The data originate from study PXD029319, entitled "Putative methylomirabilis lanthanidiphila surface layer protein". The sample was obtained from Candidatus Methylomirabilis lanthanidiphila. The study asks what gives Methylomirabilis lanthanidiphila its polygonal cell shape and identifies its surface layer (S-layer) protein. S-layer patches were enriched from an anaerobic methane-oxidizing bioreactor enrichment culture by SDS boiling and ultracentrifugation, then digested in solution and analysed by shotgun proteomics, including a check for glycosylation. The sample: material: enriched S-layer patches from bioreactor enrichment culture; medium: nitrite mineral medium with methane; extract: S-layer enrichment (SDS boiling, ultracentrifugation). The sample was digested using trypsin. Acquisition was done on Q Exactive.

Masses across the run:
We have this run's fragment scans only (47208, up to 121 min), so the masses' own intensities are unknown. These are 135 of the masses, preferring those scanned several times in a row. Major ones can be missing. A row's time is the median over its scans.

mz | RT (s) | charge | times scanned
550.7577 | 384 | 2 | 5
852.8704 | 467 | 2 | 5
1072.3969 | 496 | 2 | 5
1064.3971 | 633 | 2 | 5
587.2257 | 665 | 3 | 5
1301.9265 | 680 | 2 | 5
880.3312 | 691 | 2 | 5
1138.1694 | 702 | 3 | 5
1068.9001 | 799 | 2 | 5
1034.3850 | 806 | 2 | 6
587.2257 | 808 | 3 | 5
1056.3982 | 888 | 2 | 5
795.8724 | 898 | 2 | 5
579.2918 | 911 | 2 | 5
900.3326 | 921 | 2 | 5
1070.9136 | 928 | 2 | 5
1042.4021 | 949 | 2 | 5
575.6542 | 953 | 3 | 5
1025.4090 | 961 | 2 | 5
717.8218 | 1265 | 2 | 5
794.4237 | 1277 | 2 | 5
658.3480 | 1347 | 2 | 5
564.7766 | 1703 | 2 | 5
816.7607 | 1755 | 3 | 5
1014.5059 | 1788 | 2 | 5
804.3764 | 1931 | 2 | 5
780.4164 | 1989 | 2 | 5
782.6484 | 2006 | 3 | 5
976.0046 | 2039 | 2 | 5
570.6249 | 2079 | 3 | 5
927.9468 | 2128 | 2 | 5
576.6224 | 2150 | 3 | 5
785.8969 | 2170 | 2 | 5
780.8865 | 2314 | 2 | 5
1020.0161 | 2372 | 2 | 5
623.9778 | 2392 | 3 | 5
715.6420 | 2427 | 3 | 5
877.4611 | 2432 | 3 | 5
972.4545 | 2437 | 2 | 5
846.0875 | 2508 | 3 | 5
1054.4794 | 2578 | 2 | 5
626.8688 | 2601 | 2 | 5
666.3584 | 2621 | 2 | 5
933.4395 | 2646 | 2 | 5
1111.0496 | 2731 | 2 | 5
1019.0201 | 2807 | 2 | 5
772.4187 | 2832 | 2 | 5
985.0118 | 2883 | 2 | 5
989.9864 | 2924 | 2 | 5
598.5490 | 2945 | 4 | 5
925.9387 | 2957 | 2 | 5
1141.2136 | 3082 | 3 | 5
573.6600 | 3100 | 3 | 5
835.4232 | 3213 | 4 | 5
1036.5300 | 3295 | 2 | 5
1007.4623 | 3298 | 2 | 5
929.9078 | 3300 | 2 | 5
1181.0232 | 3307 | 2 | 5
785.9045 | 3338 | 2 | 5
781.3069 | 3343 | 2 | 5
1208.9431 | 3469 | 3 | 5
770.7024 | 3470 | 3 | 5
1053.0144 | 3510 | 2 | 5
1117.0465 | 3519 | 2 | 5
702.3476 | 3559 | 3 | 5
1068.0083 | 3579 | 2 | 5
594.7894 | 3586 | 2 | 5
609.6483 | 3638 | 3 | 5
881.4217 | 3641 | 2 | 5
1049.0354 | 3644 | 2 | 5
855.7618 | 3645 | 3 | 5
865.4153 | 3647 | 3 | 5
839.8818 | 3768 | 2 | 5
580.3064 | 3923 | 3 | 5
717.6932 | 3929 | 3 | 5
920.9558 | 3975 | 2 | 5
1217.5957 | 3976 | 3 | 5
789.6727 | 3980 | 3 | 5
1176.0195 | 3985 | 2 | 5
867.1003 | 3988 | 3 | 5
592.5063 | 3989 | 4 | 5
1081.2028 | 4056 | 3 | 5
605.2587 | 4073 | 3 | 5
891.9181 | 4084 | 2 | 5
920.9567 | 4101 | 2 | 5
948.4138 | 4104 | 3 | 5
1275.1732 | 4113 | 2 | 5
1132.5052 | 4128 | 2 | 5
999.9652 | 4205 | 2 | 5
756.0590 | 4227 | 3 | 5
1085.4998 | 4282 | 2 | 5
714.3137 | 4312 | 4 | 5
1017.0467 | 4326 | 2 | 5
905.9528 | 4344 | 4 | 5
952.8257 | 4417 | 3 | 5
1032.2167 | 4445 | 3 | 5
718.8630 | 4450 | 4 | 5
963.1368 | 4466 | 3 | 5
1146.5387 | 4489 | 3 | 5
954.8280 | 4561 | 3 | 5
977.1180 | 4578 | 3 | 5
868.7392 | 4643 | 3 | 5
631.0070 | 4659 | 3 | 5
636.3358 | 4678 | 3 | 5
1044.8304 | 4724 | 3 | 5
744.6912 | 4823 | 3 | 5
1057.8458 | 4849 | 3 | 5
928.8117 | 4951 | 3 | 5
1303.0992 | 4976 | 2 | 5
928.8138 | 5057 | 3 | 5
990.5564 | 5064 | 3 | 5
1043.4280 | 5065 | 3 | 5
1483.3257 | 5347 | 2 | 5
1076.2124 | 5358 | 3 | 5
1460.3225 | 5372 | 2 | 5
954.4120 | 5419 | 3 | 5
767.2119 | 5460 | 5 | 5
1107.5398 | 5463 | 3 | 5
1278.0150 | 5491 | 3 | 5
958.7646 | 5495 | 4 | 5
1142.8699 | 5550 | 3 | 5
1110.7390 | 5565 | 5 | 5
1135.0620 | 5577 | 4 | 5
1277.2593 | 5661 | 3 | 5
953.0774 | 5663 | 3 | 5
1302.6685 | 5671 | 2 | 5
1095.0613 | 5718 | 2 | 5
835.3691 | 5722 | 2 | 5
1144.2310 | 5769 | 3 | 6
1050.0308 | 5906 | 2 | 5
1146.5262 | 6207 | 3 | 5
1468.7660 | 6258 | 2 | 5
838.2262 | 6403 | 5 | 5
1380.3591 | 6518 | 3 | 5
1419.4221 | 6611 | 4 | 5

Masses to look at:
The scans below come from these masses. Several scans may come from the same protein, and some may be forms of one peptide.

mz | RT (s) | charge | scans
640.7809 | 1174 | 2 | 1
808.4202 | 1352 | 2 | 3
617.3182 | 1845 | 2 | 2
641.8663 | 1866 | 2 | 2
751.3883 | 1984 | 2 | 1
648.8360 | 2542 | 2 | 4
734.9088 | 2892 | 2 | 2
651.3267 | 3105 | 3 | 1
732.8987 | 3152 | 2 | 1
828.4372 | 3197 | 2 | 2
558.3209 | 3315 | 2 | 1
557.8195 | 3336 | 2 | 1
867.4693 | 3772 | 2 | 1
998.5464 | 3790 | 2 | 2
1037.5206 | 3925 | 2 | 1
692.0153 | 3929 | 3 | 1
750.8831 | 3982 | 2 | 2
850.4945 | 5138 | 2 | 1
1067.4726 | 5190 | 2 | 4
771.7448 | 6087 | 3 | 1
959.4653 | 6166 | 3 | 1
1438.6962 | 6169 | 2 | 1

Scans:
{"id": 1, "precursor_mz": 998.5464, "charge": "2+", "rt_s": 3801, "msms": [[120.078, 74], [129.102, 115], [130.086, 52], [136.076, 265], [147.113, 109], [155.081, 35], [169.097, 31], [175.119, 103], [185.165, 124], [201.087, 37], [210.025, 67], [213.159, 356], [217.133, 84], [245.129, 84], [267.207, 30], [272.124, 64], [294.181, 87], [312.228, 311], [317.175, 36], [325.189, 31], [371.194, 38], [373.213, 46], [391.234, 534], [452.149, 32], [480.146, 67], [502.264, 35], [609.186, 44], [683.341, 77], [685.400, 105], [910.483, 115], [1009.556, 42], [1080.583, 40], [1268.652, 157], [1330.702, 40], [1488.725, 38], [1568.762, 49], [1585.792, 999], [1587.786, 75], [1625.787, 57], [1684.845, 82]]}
Fragment assignments:
ion	m/z
imm(Y)	136.08
int. PG	155.08
y1	175.12
a2	185.17
b2	213.16
b3	312.23
y8	910.48
y9	1009.56
y10	1080.58
y12	1268.65
y14	1488.73
y15-NH3	1568.76
y15	1585.79
y16	1684.85
Call: VIVVPGYGMAVSQAQHALR, very high, 99%
Source protein: NAD(P) transhydrogenase subunit beta (MELA_03047, A0A564ZPR8)

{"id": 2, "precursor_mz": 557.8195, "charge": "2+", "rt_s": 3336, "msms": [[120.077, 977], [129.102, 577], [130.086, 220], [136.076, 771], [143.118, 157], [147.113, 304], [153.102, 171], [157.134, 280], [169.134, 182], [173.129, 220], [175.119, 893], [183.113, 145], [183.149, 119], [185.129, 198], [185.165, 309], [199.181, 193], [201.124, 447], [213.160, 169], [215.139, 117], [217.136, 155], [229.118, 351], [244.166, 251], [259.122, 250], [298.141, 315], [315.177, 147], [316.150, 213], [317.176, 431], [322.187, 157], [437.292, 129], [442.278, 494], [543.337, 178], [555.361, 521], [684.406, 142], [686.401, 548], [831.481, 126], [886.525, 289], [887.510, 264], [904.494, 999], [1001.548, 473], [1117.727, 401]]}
Fragment assignments:
ion	m/z
y1	175.12
a2	201.12
b2	229.12
b3-H2O	298.14
b3	316.15
y4	442.28
y5	555.36
y6	686.40
y8	886.53
y9	1001.55
Call: IDSLMLGPLR, very high, 98%
Source protein: Phosphatidylglycerol--prolipoprotein diacylglyceryl transferase (lgt, A0A564ZIL1)

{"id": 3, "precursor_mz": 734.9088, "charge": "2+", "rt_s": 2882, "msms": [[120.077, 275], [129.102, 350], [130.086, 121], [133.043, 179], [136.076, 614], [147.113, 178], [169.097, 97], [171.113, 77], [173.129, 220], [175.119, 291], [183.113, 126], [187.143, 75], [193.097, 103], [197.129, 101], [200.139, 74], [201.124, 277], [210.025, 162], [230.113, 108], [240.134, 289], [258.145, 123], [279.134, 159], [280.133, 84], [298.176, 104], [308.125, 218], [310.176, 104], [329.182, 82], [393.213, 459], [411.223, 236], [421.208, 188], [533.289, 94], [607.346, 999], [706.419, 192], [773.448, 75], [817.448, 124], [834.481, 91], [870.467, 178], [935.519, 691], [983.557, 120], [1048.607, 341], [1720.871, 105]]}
Fragment assignments:
ion	m/z
y1-H2O	129.10
y1-NH3	130.09
imm(Y)	136.08
y1	147.11
a2	173.13
b2-H2O	183.11
int. VP	197.13
b2	201.12
int. TQ	230.11
b3-H2O	240.13
b3	258.15
int. PVT	298.18
int. SGY	308.13
y2	310.18
int. TQV	329.18
y3-H2O	393.21
y3	411.22
b4	421.21
y5	607.35
y6	706.42
y7-NH3	817.45
y7	834.48
y8	935.52
y9	1048.61
Call: LSGYITQVPVTYK, very high, 99%
Source protein: NAD(P) transhydrogenase subunit beta (MELA_03047, A0A564ZPR8)

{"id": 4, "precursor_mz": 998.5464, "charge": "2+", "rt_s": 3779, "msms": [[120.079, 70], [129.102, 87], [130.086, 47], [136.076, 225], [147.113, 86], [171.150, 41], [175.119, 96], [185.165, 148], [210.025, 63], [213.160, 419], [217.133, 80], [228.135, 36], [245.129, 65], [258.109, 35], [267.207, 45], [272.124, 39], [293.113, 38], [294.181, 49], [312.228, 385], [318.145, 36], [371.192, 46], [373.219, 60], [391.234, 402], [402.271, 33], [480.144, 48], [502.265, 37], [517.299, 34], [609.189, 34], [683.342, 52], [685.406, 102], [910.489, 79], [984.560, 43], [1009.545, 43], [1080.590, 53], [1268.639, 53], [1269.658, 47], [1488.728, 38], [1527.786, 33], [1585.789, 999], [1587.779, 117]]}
Same precursor as scan 1 and at about the same time. Recurring here: that scan's b3, y1, y8, y9, y10, y12, y14 and y15.
Fragment assignments:
ion	m/z
imm(Y)	136.08
y1	175.12
a2	185.17
b2	213.16
b3	312.23
int. PGY	318.15
y8	910.49
y9	1009.55
y10	1080.59
y12	1268.64
y14	1488.73
y15	1585.79
Call: VIVVPGYGMAVSQAQHALR, very high, 99%
Source protein: NAD(P) transhydrogenase subunit beta (MELA_03047, A0A564ZPR8)

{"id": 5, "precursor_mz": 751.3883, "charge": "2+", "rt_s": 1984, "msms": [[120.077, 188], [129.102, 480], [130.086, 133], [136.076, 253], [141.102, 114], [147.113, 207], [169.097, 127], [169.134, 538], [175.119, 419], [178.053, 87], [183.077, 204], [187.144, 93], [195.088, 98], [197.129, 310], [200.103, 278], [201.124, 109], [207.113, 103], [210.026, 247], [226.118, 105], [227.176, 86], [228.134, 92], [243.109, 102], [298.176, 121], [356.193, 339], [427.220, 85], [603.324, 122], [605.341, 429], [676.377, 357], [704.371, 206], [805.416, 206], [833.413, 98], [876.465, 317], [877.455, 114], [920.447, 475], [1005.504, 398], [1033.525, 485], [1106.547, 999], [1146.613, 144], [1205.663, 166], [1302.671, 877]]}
Fragment assignments:
ion	m/z
imm(Y)	136.08
int. AP-CO	141.10
int. AP	169.10
int. PV-CO	169.13
y1	175.12
b2-NH3	183.08
int. PV	197.13
b2	200.10
int. VT	201.12
int. QP	226.12
int. PVT	298.18
int. PVTE	427.22
y5	605.34
y6	676.38
y7	805.42
y8	876.47
y9	1005.50
y10	1106.55
y12	1302.67
Call: AQPVTEAEAPGLYR, very high, 99%
Source protein: Protease HtpX homolog (htpX, A0A564ZMT5)

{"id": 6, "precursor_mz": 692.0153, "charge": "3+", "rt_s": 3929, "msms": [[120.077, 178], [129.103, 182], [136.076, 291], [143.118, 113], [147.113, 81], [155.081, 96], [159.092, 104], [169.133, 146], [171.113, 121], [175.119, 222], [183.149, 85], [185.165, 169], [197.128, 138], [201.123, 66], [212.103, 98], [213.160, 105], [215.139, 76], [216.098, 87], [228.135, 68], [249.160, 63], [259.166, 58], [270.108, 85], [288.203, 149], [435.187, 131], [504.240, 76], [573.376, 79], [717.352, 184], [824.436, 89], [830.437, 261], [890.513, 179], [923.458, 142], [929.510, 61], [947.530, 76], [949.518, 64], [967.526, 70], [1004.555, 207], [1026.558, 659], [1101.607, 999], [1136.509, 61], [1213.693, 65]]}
Fragment assignments:
ion	m/z
imm(Y)	136.08
y1	175.12
b2	216.10
y4	504.24
y6	717.35
y7	830.44
y8	929.51
y9	1026.56
Call: TNPSSPIYGMPVLNVEEAR, high, 90%
Source protein: NAD(P) transhydrogenase subunit beta (MELA_03047, A0A564ZPR8)

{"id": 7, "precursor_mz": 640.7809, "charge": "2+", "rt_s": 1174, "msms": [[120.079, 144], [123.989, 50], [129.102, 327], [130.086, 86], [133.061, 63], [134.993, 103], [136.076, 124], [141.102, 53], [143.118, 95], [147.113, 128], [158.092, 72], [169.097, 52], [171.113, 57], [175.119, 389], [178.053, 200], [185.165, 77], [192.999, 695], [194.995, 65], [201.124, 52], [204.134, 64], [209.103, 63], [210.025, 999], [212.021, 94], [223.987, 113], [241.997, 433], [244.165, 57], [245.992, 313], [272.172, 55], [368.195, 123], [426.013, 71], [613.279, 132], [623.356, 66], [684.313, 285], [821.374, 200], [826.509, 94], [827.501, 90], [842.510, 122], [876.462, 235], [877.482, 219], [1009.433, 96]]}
Fragment assignments:
ion	m/z
imm(Y)	136.08
y1-NH3	158.09
y1	175.12
y5	613.28
y6	684.31
y7	821.37
y9	1009.43
Call: GDVGMHAGSYMR, high, 90%
Source protein: Formyltransferase/hydrolase complex subunit gamma (FhcC) (MELA_02747, A0A564ZLZ4)

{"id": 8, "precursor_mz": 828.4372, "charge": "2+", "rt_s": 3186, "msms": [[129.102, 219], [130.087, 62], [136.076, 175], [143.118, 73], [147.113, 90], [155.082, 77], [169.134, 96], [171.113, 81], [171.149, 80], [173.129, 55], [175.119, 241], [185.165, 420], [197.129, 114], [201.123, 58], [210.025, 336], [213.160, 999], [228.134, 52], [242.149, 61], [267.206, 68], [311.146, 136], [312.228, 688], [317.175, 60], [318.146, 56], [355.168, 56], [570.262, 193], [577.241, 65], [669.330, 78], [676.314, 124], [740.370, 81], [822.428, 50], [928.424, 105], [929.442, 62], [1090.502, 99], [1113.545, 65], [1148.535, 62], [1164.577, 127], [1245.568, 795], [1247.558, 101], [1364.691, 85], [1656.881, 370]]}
Relative to scan 1, the neutral mass is about 340.22 Da lighter. Recurring here: scan 1's b2 and b3. Moved by the same mass: that scan's y8 to 570.26 (y5 here), y9 to 669.33 (y6 here), y10 to 740.37 (y7 here), y12 to 928.42 (y9 here), y15 to 1245.57 (y12 here).
Fragment assignments:
ion	m/z
imm(Y)	136.08
int. AV-CO	143.12
int. PG	155.08
int. VP-CO	169.13
int. AV	171.11
a2	185.17
int. VP	197.13
b2	213.16
b3	312.23
int. PGY	318.15
y3	355.17
y5	570.26
int. PGYGMA	577.24
y6	669.33
y7	740.37
y9	928.42
y12	1245.57
Call: VIVVPGYGMAVSQAQH, very high, 99%
Source protein: NAD(P) transhydrogenase subunit beta (MELA_03047, A0A564ZPR8)

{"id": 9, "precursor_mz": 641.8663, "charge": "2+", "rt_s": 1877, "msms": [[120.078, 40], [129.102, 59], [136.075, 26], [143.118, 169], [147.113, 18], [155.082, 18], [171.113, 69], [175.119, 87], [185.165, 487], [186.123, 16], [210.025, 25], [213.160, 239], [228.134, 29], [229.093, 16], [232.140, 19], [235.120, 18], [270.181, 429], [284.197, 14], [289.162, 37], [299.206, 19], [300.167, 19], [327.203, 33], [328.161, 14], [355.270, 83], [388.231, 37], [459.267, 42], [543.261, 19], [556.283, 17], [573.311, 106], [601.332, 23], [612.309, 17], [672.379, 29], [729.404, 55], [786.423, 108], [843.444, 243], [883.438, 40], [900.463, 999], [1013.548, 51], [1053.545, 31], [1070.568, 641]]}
Fragment assignments:
ion	m/z
imm(Y)	136.08
int. LG-CO	143.12
int. LG	171.11
y1	175.12
a2	185.17
b2	213.16
b3	270.18
int. LGL	284.20
y7-NH3	883.44
y7	900.46
y8	1013.55
y9-NH3	1053.55
y9	1070.57
Call: VLGLQGYYTLR, moderate, 65%
Source protein: ABC transporter permease (MELA_00467, A0A564ZHG0), if the peptide is right

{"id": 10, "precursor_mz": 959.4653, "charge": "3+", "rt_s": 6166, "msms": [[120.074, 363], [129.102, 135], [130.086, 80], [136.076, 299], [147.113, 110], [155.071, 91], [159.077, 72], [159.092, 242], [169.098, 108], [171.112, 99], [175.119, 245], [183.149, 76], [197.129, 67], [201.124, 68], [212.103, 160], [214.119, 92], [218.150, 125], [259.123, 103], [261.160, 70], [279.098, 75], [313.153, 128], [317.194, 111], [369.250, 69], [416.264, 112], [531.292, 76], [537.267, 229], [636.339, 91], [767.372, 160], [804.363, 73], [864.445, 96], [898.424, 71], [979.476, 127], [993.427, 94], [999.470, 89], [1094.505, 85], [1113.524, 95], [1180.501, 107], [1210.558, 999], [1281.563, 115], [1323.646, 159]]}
Fragment assignments:
ion	m/z
y1-H2O	129.10
y1-NH3	130.09
y1	147.11
int. SA	159.08
int. GI	171.11
y2-NH3	201.12
int. PN	212.10
y2	218.15
int. LF	261.16
int. PNT	313.15
y5	537.27
y6	636.34
y7	767.37
b9-H2O	804.36
y8	898.42
y9	999.47
y10	1113.52
b12	1180.50
y11	1210.56
y12	1323.65
Call: SMSAGFAGIDNELFILPNTMMVFGDAK, high, 90%
Source protein: NAD(P) transhydrogenase subunit beta (MELA_03047, A0A564ZPR8)

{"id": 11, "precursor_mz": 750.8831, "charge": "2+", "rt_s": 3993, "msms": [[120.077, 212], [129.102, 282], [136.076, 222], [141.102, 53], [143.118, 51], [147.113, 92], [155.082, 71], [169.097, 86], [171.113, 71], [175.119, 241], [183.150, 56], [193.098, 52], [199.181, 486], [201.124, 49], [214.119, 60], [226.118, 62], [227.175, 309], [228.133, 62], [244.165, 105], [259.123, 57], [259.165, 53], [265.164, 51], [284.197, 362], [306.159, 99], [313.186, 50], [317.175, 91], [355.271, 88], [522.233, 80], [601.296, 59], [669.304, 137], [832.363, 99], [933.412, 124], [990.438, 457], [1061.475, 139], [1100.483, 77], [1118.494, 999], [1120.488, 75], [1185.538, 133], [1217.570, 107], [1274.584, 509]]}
Fragment assignments:
ion	m/z
imm(Y)	136.08
int. LG-CO	143.12
int. LG	171.11
y1	175.12
a2	199.18
int. GVG	214.12
b2	227.18
int. VGA	228.13
b3	284.20
y2	306.16
y4	522.23
y5	669.30
y6	832.36
y7	933.41
y8	990.44
y9	1061.48
y10-H2O	1100.48
y10	1118.49
y11	1217.57
y12	1274.58
Call: LLGVGAGTYFSEMR, very high, 99%
Source protein: ABC transporter permease (MELA_00467, A0A564ZHG0)

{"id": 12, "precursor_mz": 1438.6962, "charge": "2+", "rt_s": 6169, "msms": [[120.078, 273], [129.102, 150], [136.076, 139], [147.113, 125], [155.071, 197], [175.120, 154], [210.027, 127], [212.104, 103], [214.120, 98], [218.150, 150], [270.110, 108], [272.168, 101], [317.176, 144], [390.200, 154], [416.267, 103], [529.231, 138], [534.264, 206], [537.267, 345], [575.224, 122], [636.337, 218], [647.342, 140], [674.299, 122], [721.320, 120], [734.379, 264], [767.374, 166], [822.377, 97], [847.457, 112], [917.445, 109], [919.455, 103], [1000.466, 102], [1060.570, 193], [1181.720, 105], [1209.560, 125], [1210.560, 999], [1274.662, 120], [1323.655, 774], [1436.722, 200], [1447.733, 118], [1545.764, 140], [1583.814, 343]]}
Same neutral mass as scan 10, in a different charge state and at about the same time. The peaks in common include that scan's y1, y2, y5, y6, y7, y11 and y12.
Fragment assignments:
ion	m/z
imm(F)	120.08
y1-H2O	129.10
y1	147.11
int. PN	212.10
y2	218.15
y4	390.20
y5	537.27
y6	636.34
int. PNTMMV	674.30
y7	767.37
b9	822.38
y11	1210.56
y12	1323.66
y13	1436.72
y14	1583.81
Call: SMSAGFAGIDNELFILPNTMMVFGDAK, high, 90%
Source protein: NAD(P) transhydrogenase subunit beta (MELA_03047, A0A564ZPR8)

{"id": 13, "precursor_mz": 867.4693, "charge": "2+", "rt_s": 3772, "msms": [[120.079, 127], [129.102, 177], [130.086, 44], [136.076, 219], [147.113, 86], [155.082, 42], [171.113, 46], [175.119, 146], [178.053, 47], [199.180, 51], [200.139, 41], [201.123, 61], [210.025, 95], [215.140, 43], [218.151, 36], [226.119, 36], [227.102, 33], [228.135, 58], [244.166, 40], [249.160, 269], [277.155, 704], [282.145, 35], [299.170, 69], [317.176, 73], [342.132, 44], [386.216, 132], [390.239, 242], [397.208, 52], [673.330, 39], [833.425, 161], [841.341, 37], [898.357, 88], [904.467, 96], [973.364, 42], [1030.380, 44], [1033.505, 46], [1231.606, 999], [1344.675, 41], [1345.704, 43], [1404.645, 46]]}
Fragment assignments:
ion	m/z
imm(F)	120.08
imm(Y)	136.08
y1	175.12
a2	249.16
b2	277.16
y4-H2O	386.22
b3	390.24
y8	833.43
y9	904.47
y10	1033.51
y12	1231.61
Call: IYIIPTEAPNAFATGR, high, 90%
Source protein: Protease HtpX homolog (htpX, A0A564ZMT5)

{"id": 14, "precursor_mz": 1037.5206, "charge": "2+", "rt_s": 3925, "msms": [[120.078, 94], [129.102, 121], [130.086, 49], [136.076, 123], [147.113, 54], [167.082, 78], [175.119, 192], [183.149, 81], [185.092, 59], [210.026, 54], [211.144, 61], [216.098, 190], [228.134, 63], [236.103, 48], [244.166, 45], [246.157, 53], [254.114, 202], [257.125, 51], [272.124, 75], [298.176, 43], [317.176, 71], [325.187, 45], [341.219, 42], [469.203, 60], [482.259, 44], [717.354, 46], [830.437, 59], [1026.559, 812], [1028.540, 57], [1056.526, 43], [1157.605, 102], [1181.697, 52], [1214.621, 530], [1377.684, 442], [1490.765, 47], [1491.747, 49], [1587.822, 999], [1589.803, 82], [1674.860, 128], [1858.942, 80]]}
Same neutral mass as scan 6, at another charge and at about the same time. Shared peaks include that scan's b2, y1, y6, y7 and y9.
Fragment assignments:
ion	m/z
imm(Y)	136.08
int. PS-H2O	167.08
y1	175.12
int. PI-CO	183.15
int. PS	185.09
int. PI	211.14
b2	216.10
int. LN	228.13
y2	246.16
int. PSS-H2O	254.11
int. PSS	272.12
int. SPI	298.18
b5-H2O	469.20
int. PSSPI	482.26
y6	717.35
y7	830.44
y9	1026.56
y10	1157.61
y11	1214.62
y12	1377.68
y13	1490.77
y14	1587.82
y15	1674.86
y17	1858.94
Call: TNPSSPIYGMPVLNVEEAR, very high, 99%
Source protein: NAD(P) transhydrogenase subunit beta (MELA_03047, A0A564ZPR8)

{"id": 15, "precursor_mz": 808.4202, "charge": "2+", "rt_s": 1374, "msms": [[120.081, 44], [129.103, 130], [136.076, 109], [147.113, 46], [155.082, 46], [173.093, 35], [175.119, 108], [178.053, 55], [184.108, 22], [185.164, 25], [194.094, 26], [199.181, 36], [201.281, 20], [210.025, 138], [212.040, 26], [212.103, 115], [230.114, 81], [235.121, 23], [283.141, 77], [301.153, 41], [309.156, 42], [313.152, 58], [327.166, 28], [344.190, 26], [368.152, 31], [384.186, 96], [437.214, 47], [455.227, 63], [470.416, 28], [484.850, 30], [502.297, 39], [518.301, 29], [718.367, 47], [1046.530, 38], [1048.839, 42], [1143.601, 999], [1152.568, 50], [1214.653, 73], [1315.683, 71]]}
Fragment assignments:
ion	m/z
b2-H2O	155.08
b2	173.09
y1	175.12
int. TQ-H2O	212.10
int. TQ	230.11
b3-H2O	283.14
b3	301.15
b4-H2O	384.19
b5-H2O	455.23
y4	502.30
y9	1046.53
y10	1143.60
y11	1214.65
y12	1315.68
Call: ATQTAPESTQVEVVR, very high, 99%
Source protein: Lipoprotein (MELA_01067, A0A564ZHQ3)

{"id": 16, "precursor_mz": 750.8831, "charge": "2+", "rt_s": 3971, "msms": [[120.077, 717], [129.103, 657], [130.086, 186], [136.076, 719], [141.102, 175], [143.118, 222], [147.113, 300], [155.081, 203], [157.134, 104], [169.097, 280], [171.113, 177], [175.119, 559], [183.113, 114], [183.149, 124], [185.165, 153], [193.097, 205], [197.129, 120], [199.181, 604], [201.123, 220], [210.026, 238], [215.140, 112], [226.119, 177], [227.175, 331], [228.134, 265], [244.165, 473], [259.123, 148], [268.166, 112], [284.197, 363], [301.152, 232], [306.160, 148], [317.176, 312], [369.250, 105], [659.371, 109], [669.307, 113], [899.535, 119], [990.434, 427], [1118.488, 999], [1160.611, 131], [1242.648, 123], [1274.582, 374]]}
Same precursor as scan 11 and at about the same time. Recurring here: that scan's b2, b3, y1, y2, y5, y8, y10 and y12.
Fragment assignments:
ion	m/z
imm(Y)	136.08
int. LG-CO	143.12
int. LG	171.11
y1	175.12
a2	199.18
b2	227.18
int. VGA	228.13
b3	284.20
y2	306.16
y5	669.31
y8	990.43
y10	1118.49
y12	1274.58
Call: LLGVGAGTYFSEMR, very high, 99%
Source protein: ABC transporter permease (MELA_00467, A0A564ZHG0)

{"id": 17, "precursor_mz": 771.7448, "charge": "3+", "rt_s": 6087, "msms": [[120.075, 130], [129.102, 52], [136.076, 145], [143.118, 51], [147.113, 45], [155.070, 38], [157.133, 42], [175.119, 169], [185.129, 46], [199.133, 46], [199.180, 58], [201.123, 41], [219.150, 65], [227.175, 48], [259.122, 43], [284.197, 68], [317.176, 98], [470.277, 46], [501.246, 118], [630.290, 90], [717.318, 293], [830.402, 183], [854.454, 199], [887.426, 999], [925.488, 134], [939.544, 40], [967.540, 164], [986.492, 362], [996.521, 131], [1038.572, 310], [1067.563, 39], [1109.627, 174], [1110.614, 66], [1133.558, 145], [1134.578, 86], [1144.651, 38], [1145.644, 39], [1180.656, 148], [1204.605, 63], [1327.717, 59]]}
Fragment assignments:
ion	m/z
imm(Y)	136.08
a2	157.13
y1	175.12
b2	185.13
int. LS	201.12
y3	501.25
y4	630.29
y5	717.32
y6	830.40
b9	854.45
y7	887.43
a10	939.54
b10	967.54
y8	986.49
b11	1038.57
b12	1109.63
y9	1133.56
b13	1180.66
y10	1204.61
b14	1327.72
Call: IALSHAFGGLAAAFVGISEYYR, very high, 99%
Source protein: NAD(P) transhydrogenase subunit beta (MELA_03047, A0A564ZPR8)

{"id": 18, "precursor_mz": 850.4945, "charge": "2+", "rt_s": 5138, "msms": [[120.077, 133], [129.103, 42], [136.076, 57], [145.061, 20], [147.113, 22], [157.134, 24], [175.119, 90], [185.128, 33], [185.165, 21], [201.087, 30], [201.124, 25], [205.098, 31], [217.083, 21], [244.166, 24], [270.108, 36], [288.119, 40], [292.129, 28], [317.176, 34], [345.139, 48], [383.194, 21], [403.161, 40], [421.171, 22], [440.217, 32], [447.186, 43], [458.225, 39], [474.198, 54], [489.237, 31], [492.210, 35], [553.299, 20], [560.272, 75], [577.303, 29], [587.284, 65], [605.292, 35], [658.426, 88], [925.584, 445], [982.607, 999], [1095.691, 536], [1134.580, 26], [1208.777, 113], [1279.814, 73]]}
Fragment assignments:
ion	m/z
int. GS	145.06
int. AL-CO	157.13
y1	175.12
int. AL	185.13
int. EA	201.09
int. LS	201.12
b2	205.10
int. SE	217.08
int. SEA-H2O	270.11
int. SEA	288.12
b3	292.13
int. GSEA	345.14
b4-H2O	403.16
b4	421.17
b5-H2O	474.20
b5	492.21
a6	577.30
b6-H2O	587.28
b6	605.29
y6	658.43
y9	925.58
y10	982.61
y11	1095.69
y12	1208.78
y13	1279.81
Call: FGSEALLGPAVGLSLIR, very high, 99%
Source protein: ABC transporter permease (MELA_00467, A0A564ZHG0)

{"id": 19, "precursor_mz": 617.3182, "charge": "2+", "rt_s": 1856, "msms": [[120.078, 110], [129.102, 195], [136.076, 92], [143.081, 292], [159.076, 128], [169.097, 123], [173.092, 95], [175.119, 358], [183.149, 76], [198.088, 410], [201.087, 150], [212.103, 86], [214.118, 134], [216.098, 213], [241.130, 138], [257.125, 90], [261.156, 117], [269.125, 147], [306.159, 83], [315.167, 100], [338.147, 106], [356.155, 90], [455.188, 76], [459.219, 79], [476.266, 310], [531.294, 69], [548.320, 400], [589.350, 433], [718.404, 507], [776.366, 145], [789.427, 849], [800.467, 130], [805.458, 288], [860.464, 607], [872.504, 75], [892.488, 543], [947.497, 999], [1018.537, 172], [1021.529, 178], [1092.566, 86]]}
Fragment assignments:
ion	m/z
int. AA	143.08
int. SA	159.08
int. AE-CO	173.09
y1	175.12
b3-H2O	198.09
int. AE	201.09
b3	216.10
b4-H2O	269.13
y2	306.16
b5-H2O	356.16
y4	476.27
y5	589.35
y7	789.43
y8	860.46
y9	947.50
y10	1018.54
Call: AGSASAAEIGIMR, very high, 99%
Source protein: ABC transporter permease (MELA_00467, A0A564ZHG0)

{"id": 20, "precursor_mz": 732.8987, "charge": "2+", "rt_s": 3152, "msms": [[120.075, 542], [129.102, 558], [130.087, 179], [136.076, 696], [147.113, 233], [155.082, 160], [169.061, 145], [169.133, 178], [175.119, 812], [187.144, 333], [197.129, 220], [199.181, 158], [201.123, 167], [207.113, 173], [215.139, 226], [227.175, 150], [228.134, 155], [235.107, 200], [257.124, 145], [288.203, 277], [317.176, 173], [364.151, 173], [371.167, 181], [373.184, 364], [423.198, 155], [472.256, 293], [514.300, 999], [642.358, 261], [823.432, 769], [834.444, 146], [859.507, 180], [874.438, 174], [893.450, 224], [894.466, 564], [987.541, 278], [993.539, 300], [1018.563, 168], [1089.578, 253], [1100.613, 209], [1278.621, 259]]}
Fragment assignments:
ion	m/z
a2	169.13
y1	175.12
b2	197.13
y2	288.20
int. PFQ	373.18
b4	472.26
y4	514.30
b6	642.36
y7	823.43
y8	894.47
y9	993.54
Call: VPFQVAPPDPELR, very high, 99%
Source protein: Polyribonucleotide nucleotidyltransferase (pnp, A0A564ZGG3)

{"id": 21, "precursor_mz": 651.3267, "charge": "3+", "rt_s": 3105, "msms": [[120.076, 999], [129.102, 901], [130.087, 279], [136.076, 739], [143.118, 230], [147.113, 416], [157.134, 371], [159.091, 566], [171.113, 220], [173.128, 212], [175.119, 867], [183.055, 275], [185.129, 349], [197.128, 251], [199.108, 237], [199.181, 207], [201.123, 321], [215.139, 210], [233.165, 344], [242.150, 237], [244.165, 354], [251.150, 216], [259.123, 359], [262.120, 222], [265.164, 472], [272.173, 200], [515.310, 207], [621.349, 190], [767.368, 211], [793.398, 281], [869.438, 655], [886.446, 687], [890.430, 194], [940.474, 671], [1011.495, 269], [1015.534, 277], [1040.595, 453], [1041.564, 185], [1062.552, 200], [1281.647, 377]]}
Fragment assignments:
ion	m/z
y1-H2O	129.10
y1-NH3	130.09
y1	147.11
imm(W)	159.09
b2	251.15
b5	621.35
y7	886.45
Call: LHAWINTETPEAWQQK, high, 90%
Source protein: Dolichyl-phosphate-mannose-protein mannosyltransferase (MELA_00850, A0A564ZHT1)

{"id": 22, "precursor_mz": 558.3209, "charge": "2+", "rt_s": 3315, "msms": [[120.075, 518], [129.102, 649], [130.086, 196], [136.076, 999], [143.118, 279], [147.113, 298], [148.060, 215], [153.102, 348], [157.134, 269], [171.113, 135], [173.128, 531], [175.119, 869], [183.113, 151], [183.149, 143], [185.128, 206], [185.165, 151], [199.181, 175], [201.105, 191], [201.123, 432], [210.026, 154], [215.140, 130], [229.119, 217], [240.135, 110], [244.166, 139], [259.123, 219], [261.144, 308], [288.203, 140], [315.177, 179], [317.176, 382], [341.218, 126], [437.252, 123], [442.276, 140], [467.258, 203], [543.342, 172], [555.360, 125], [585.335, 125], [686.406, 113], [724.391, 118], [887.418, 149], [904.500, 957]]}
Fragment assignments:
ion	m/z
y1	175.12
a2	201.12
b2	229.12
y2	288.20
y4	442.28
y5	555.36
y6	686.41
Call: IDSLMLGPLR via the M+1 peak, very high, 99%
Source protein: Phosphatidylglycerol--prolipoprotein diacylglyceryl transferase (lgt, A0A564ZIL1)

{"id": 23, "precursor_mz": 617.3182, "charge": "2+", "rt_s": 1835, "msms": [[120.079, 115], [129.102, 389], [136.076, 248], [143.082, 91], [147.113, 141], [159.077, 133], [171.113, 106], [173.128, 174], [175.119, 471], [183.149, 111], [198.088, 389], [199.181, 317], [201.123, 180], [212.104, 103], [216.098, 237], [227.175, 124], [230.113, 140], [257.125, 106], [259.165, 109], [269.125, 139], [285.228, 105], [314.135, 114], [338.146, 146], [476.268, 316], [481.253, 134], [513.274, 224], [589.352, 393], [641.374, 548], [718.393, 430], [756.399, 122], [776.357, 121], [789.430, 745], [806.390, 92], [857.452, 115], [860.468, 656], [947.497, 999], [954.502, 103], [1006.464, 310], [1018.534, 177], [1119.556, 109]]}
Same precursor as scan 19 and at about the same time. Shared peaks include that scan's b3, y1, y4, y5, y7, y8, y9 and y10.
Fragment assignments:
ion	m/z
int. AA	143.08
int. SA	159.08
int. IG	171.11
y1	175.12
b3-H2O	198.09
int. ASA-H2O	212.10
b3	216.10
int. ASA	230.11
b4-H2O	269.13
y4	476.27
y5	589.35
y6	718.39
y7	789.43
y8	860.47
y9	947.50
y10	1018.53
Call: AGSASAAEIGIMR, very high, 99%
Source protein: ABC transporter permease (MELA_00467, A0A564ZHG0)

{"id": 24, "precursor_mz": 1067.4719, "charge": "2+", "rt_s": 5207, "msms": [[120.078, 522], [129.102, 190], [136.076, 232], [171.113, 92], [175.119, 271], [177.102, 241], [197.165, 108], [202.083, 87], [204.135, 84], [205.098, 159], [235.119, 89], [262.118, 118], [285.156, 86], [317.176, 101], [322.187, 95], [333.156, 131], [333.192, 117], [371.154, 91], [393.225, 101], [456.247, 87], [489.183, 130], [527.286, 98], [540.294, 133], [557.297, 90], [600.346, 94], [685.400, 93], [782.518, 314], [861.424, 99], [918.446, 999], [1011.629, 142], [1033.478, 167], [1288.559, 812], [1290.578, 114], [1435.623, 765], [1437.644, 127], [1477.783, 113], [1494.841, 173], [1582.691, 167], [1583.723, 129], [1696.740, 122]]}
Fragment assignments: none made
Call: unknown

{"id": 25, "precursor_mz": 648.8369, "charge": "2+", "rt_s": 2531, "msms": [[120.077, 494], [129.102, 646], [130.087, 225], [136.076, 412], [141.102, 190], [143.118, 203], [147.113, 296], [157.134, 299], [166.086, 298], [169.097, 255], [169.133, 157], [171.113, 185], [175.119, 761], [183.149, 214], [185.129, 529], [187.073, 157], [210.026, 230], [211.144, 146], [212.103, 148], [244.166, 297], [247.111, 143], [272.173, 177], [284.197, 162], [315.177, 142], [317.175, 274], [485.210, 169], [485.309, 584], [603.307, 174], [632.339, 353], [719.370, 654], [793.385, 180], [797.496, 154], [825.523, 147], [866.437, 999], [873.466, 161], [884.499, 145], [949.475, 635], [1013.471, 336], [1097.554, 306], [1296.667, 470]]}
Fragment assignments: none made
Call: unidentified

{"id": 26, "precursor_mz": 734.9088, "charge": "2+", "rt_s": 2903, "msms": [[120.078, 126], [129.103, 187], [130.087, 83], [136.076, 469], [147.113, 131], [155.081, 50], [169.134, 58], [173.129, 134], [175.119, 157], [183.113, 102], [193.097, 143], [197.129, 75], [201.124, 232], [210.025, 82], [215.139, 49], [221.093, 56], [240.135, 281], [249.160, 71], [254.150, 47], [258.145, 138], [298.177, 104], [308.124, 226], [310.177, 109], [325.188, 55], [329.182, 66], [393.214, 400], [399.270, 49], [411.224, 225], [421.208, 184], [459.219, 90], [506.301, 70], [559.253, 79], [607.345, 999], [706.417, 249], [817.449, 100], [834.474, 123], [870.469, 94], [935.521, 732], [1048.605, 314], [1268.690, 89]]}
The same precursor as scan 3 and at about the same time. Shared peaks include that scan's y1, y2, y3, y5, y6, y7, y8 and y9.
Fragment assignments:
ion	m/z
y1-H2O	129.10
y1-NH3	130.09
imm(Y)	136.08
y1	147.11
int. VP-CO	169.13
a2	173.13
b2-H2O	183.11
int. GY-CO	193.10
int. VP	197.13
b2	201.12
int. IT	215.14
int. GY	221.09
b3-H2O	240.14
b3	258.15
int. PVT	298.18
int. SGY	308.12
y2	310.18
int. QVP	325.19
int. TQV	329.18
y3-H2O	393.21
y3	411.22
b4	421.21
y5	607.35
y6	706.42
y7-NH3	817.45
y7	834.47
y8	935.52
y9	1048.61
y11	1268.69
Call: LSGYITQVPVTYK, very high, 99%
Source protein: NAD(P) transhydrogenase subunit beta (MELA_03047, A0A564ZPR8)

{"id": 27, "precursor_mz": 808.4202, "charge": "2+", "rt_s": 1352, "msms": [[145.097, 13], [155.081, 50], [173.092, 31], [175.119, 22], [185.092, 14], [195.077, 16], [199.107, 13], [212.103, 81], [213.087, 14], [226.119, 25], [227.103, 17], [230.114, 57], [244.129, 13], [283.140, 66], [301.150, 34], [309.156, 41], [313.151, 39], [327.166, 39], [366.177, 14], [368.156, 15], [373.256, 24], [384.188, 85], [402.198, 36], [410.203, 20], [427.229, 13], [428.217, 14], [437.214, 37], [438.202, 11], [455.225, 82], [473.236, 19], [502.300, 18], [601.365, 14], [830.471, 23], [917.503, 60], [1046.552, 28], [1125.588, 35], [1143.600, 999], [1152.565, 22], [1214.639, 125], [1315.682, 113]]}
The same precursor as scan 15 and at about the same time. Recurring here: scan 15's b2, b3, y1, y4, y9, y10, y11 and y12.
Fragment assignments:
ion	m/z
a2	145.10
b2-H2O	155.08
b2	173.09
y1	175.12
int. PE-CO	199.11
int. TQ-H2O	212.10
int. PE	227.10
int. TQ	230.11
b3-H2O	283.14
b3	301.15
y3	373.26
b4-H2O	384.19
b4	402.20
b5-H2O	455.23
b5	473.24
y4	502.30
y5	601.37
y7	830.47
y8	917.50
y9	1046.55
y10-H2O	1125.59
y10	1143.60
y11	1214.64
y12	1315.68
Call: ATQTAPESTQVEVVR, very high, 99%
Source protein: Lipoprotein (MELA_01067, A0A564ZHQ3)

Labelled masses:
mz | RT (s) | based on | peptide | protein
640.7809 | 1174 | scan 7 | GDVGMHAGSYMR | Formyltransferase/hydrolase complex subunit gamma (FhcC) (A0A564ZLZ4)
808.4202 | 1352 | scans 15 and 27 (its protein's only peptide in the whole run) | ATQTAPESTQVEVVR | Lipoprotein (A0A564ZHQ3) (rests on one peptide)
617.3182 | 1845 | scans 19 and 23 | AGSASAAEIGIMR | ABC transporter permease (A0A564ZHG0)
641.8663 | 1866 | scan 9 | VLGLQGYYTLR (uncertain) | ABC transporter permease (A0A564ZHG0), if the peptide is right
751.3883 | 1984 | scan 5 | AQPVTEAEAPGLYR | htpX
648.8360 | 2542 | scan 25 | not assigned | -
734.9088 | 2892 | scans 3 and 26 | LSGYITQVPVTYK | NAD(P) transhydrogenase subunit beta (A0A564ZPR8)
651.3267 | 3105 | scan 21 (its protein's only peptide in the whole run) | LHAWINTETPEAWQQK | Dolichyl-phosphate-mannose-protein mannosyltransferase (A0A564ZHT1) (rests on one peptide)
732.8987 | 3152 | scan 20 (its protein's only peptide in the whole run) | VPFQVAPPDPELR | pnp (rests on one peptide)
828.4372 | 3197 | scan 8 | VIVVPGYGMAVSQAQH | NAD(P) transhydrogenase subunit beta (A0A564ZPR8)
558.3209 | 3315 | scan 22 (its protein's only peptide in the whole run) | IDSLMLGPLR via the M+1 peak | lgt (rests on one peptide)
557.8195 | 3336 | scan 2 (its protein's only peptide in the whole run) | IDSLMLGPLR | lgt (rests on one peptide)
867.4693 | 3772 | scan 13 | IYIIPTEAPNAFATGR | htpX
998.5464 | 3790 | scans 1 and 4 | VIVVPGYGMAVSQAQHALR | NAD(P) transhydrogenase subunit beta (A0A564ZPR8)
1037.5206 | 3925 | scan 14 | TNPSSPIYGMPVLNVEEAR | NAD(P) transhydrogenase subunit beta (A0A564ZPR8)
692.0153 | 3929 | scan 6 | TNPSSPIYGMPVLNVEEAR | NAD(P) transhydrogenase subunit beta (A0A564ZPR8)
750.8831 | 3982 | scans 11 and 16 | LLGVGAGTYFSEMR | ABC transporter permease (A0A564ZHG0)
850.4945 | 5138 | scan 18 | FGSEALLGPAVGLSLIR | ABC transporter permease (A0A564ZHG0)
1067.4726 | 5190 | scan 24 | not assigned | -
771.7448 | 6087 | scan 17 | IALSHAFGGLAAAFVGISEYYR | NAD(P) transhydrogenase subunit beta (A0A564ZPR8)
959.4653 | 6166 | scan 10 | SMSAGFAGIDNELFILPNTMMVFGDAK | NAD(P) transhydrogenase subunit beta (A0A564ZPR8)
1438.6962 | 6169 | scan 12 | SMSAGFAGIDNELFILPNTMMVFGDAK | NAD(P) transhydrogenase subunit beta (A0A564ZPR8)

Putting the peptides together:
- Scans 1, 3, 4, 6, 8, 10, 12, 14, 17 and 26: 6 peptides of NAD(P) transhydrogenase subunit beta (MELA_03047, A0A564ZPR8). These scans cover residues 87-108, 142-154, 305-323, 396-414 and 422-448 of its 460 residues.
- Scans 5 and 13: 2 peptides of Protease HtpX homolog (htpX, A0A564ZMT5). These scans cover residues 59-72 and 88-103 of its 281 residues.
- Scans 11, 16, 18, 19 and 23: 3 peptides of ABC transporter permease (MELA_00467, A0A564ZHG0). These scans cover residues 80-96, 111-123 and 176-189 of its 256 residues. Scan 9 may belong here too.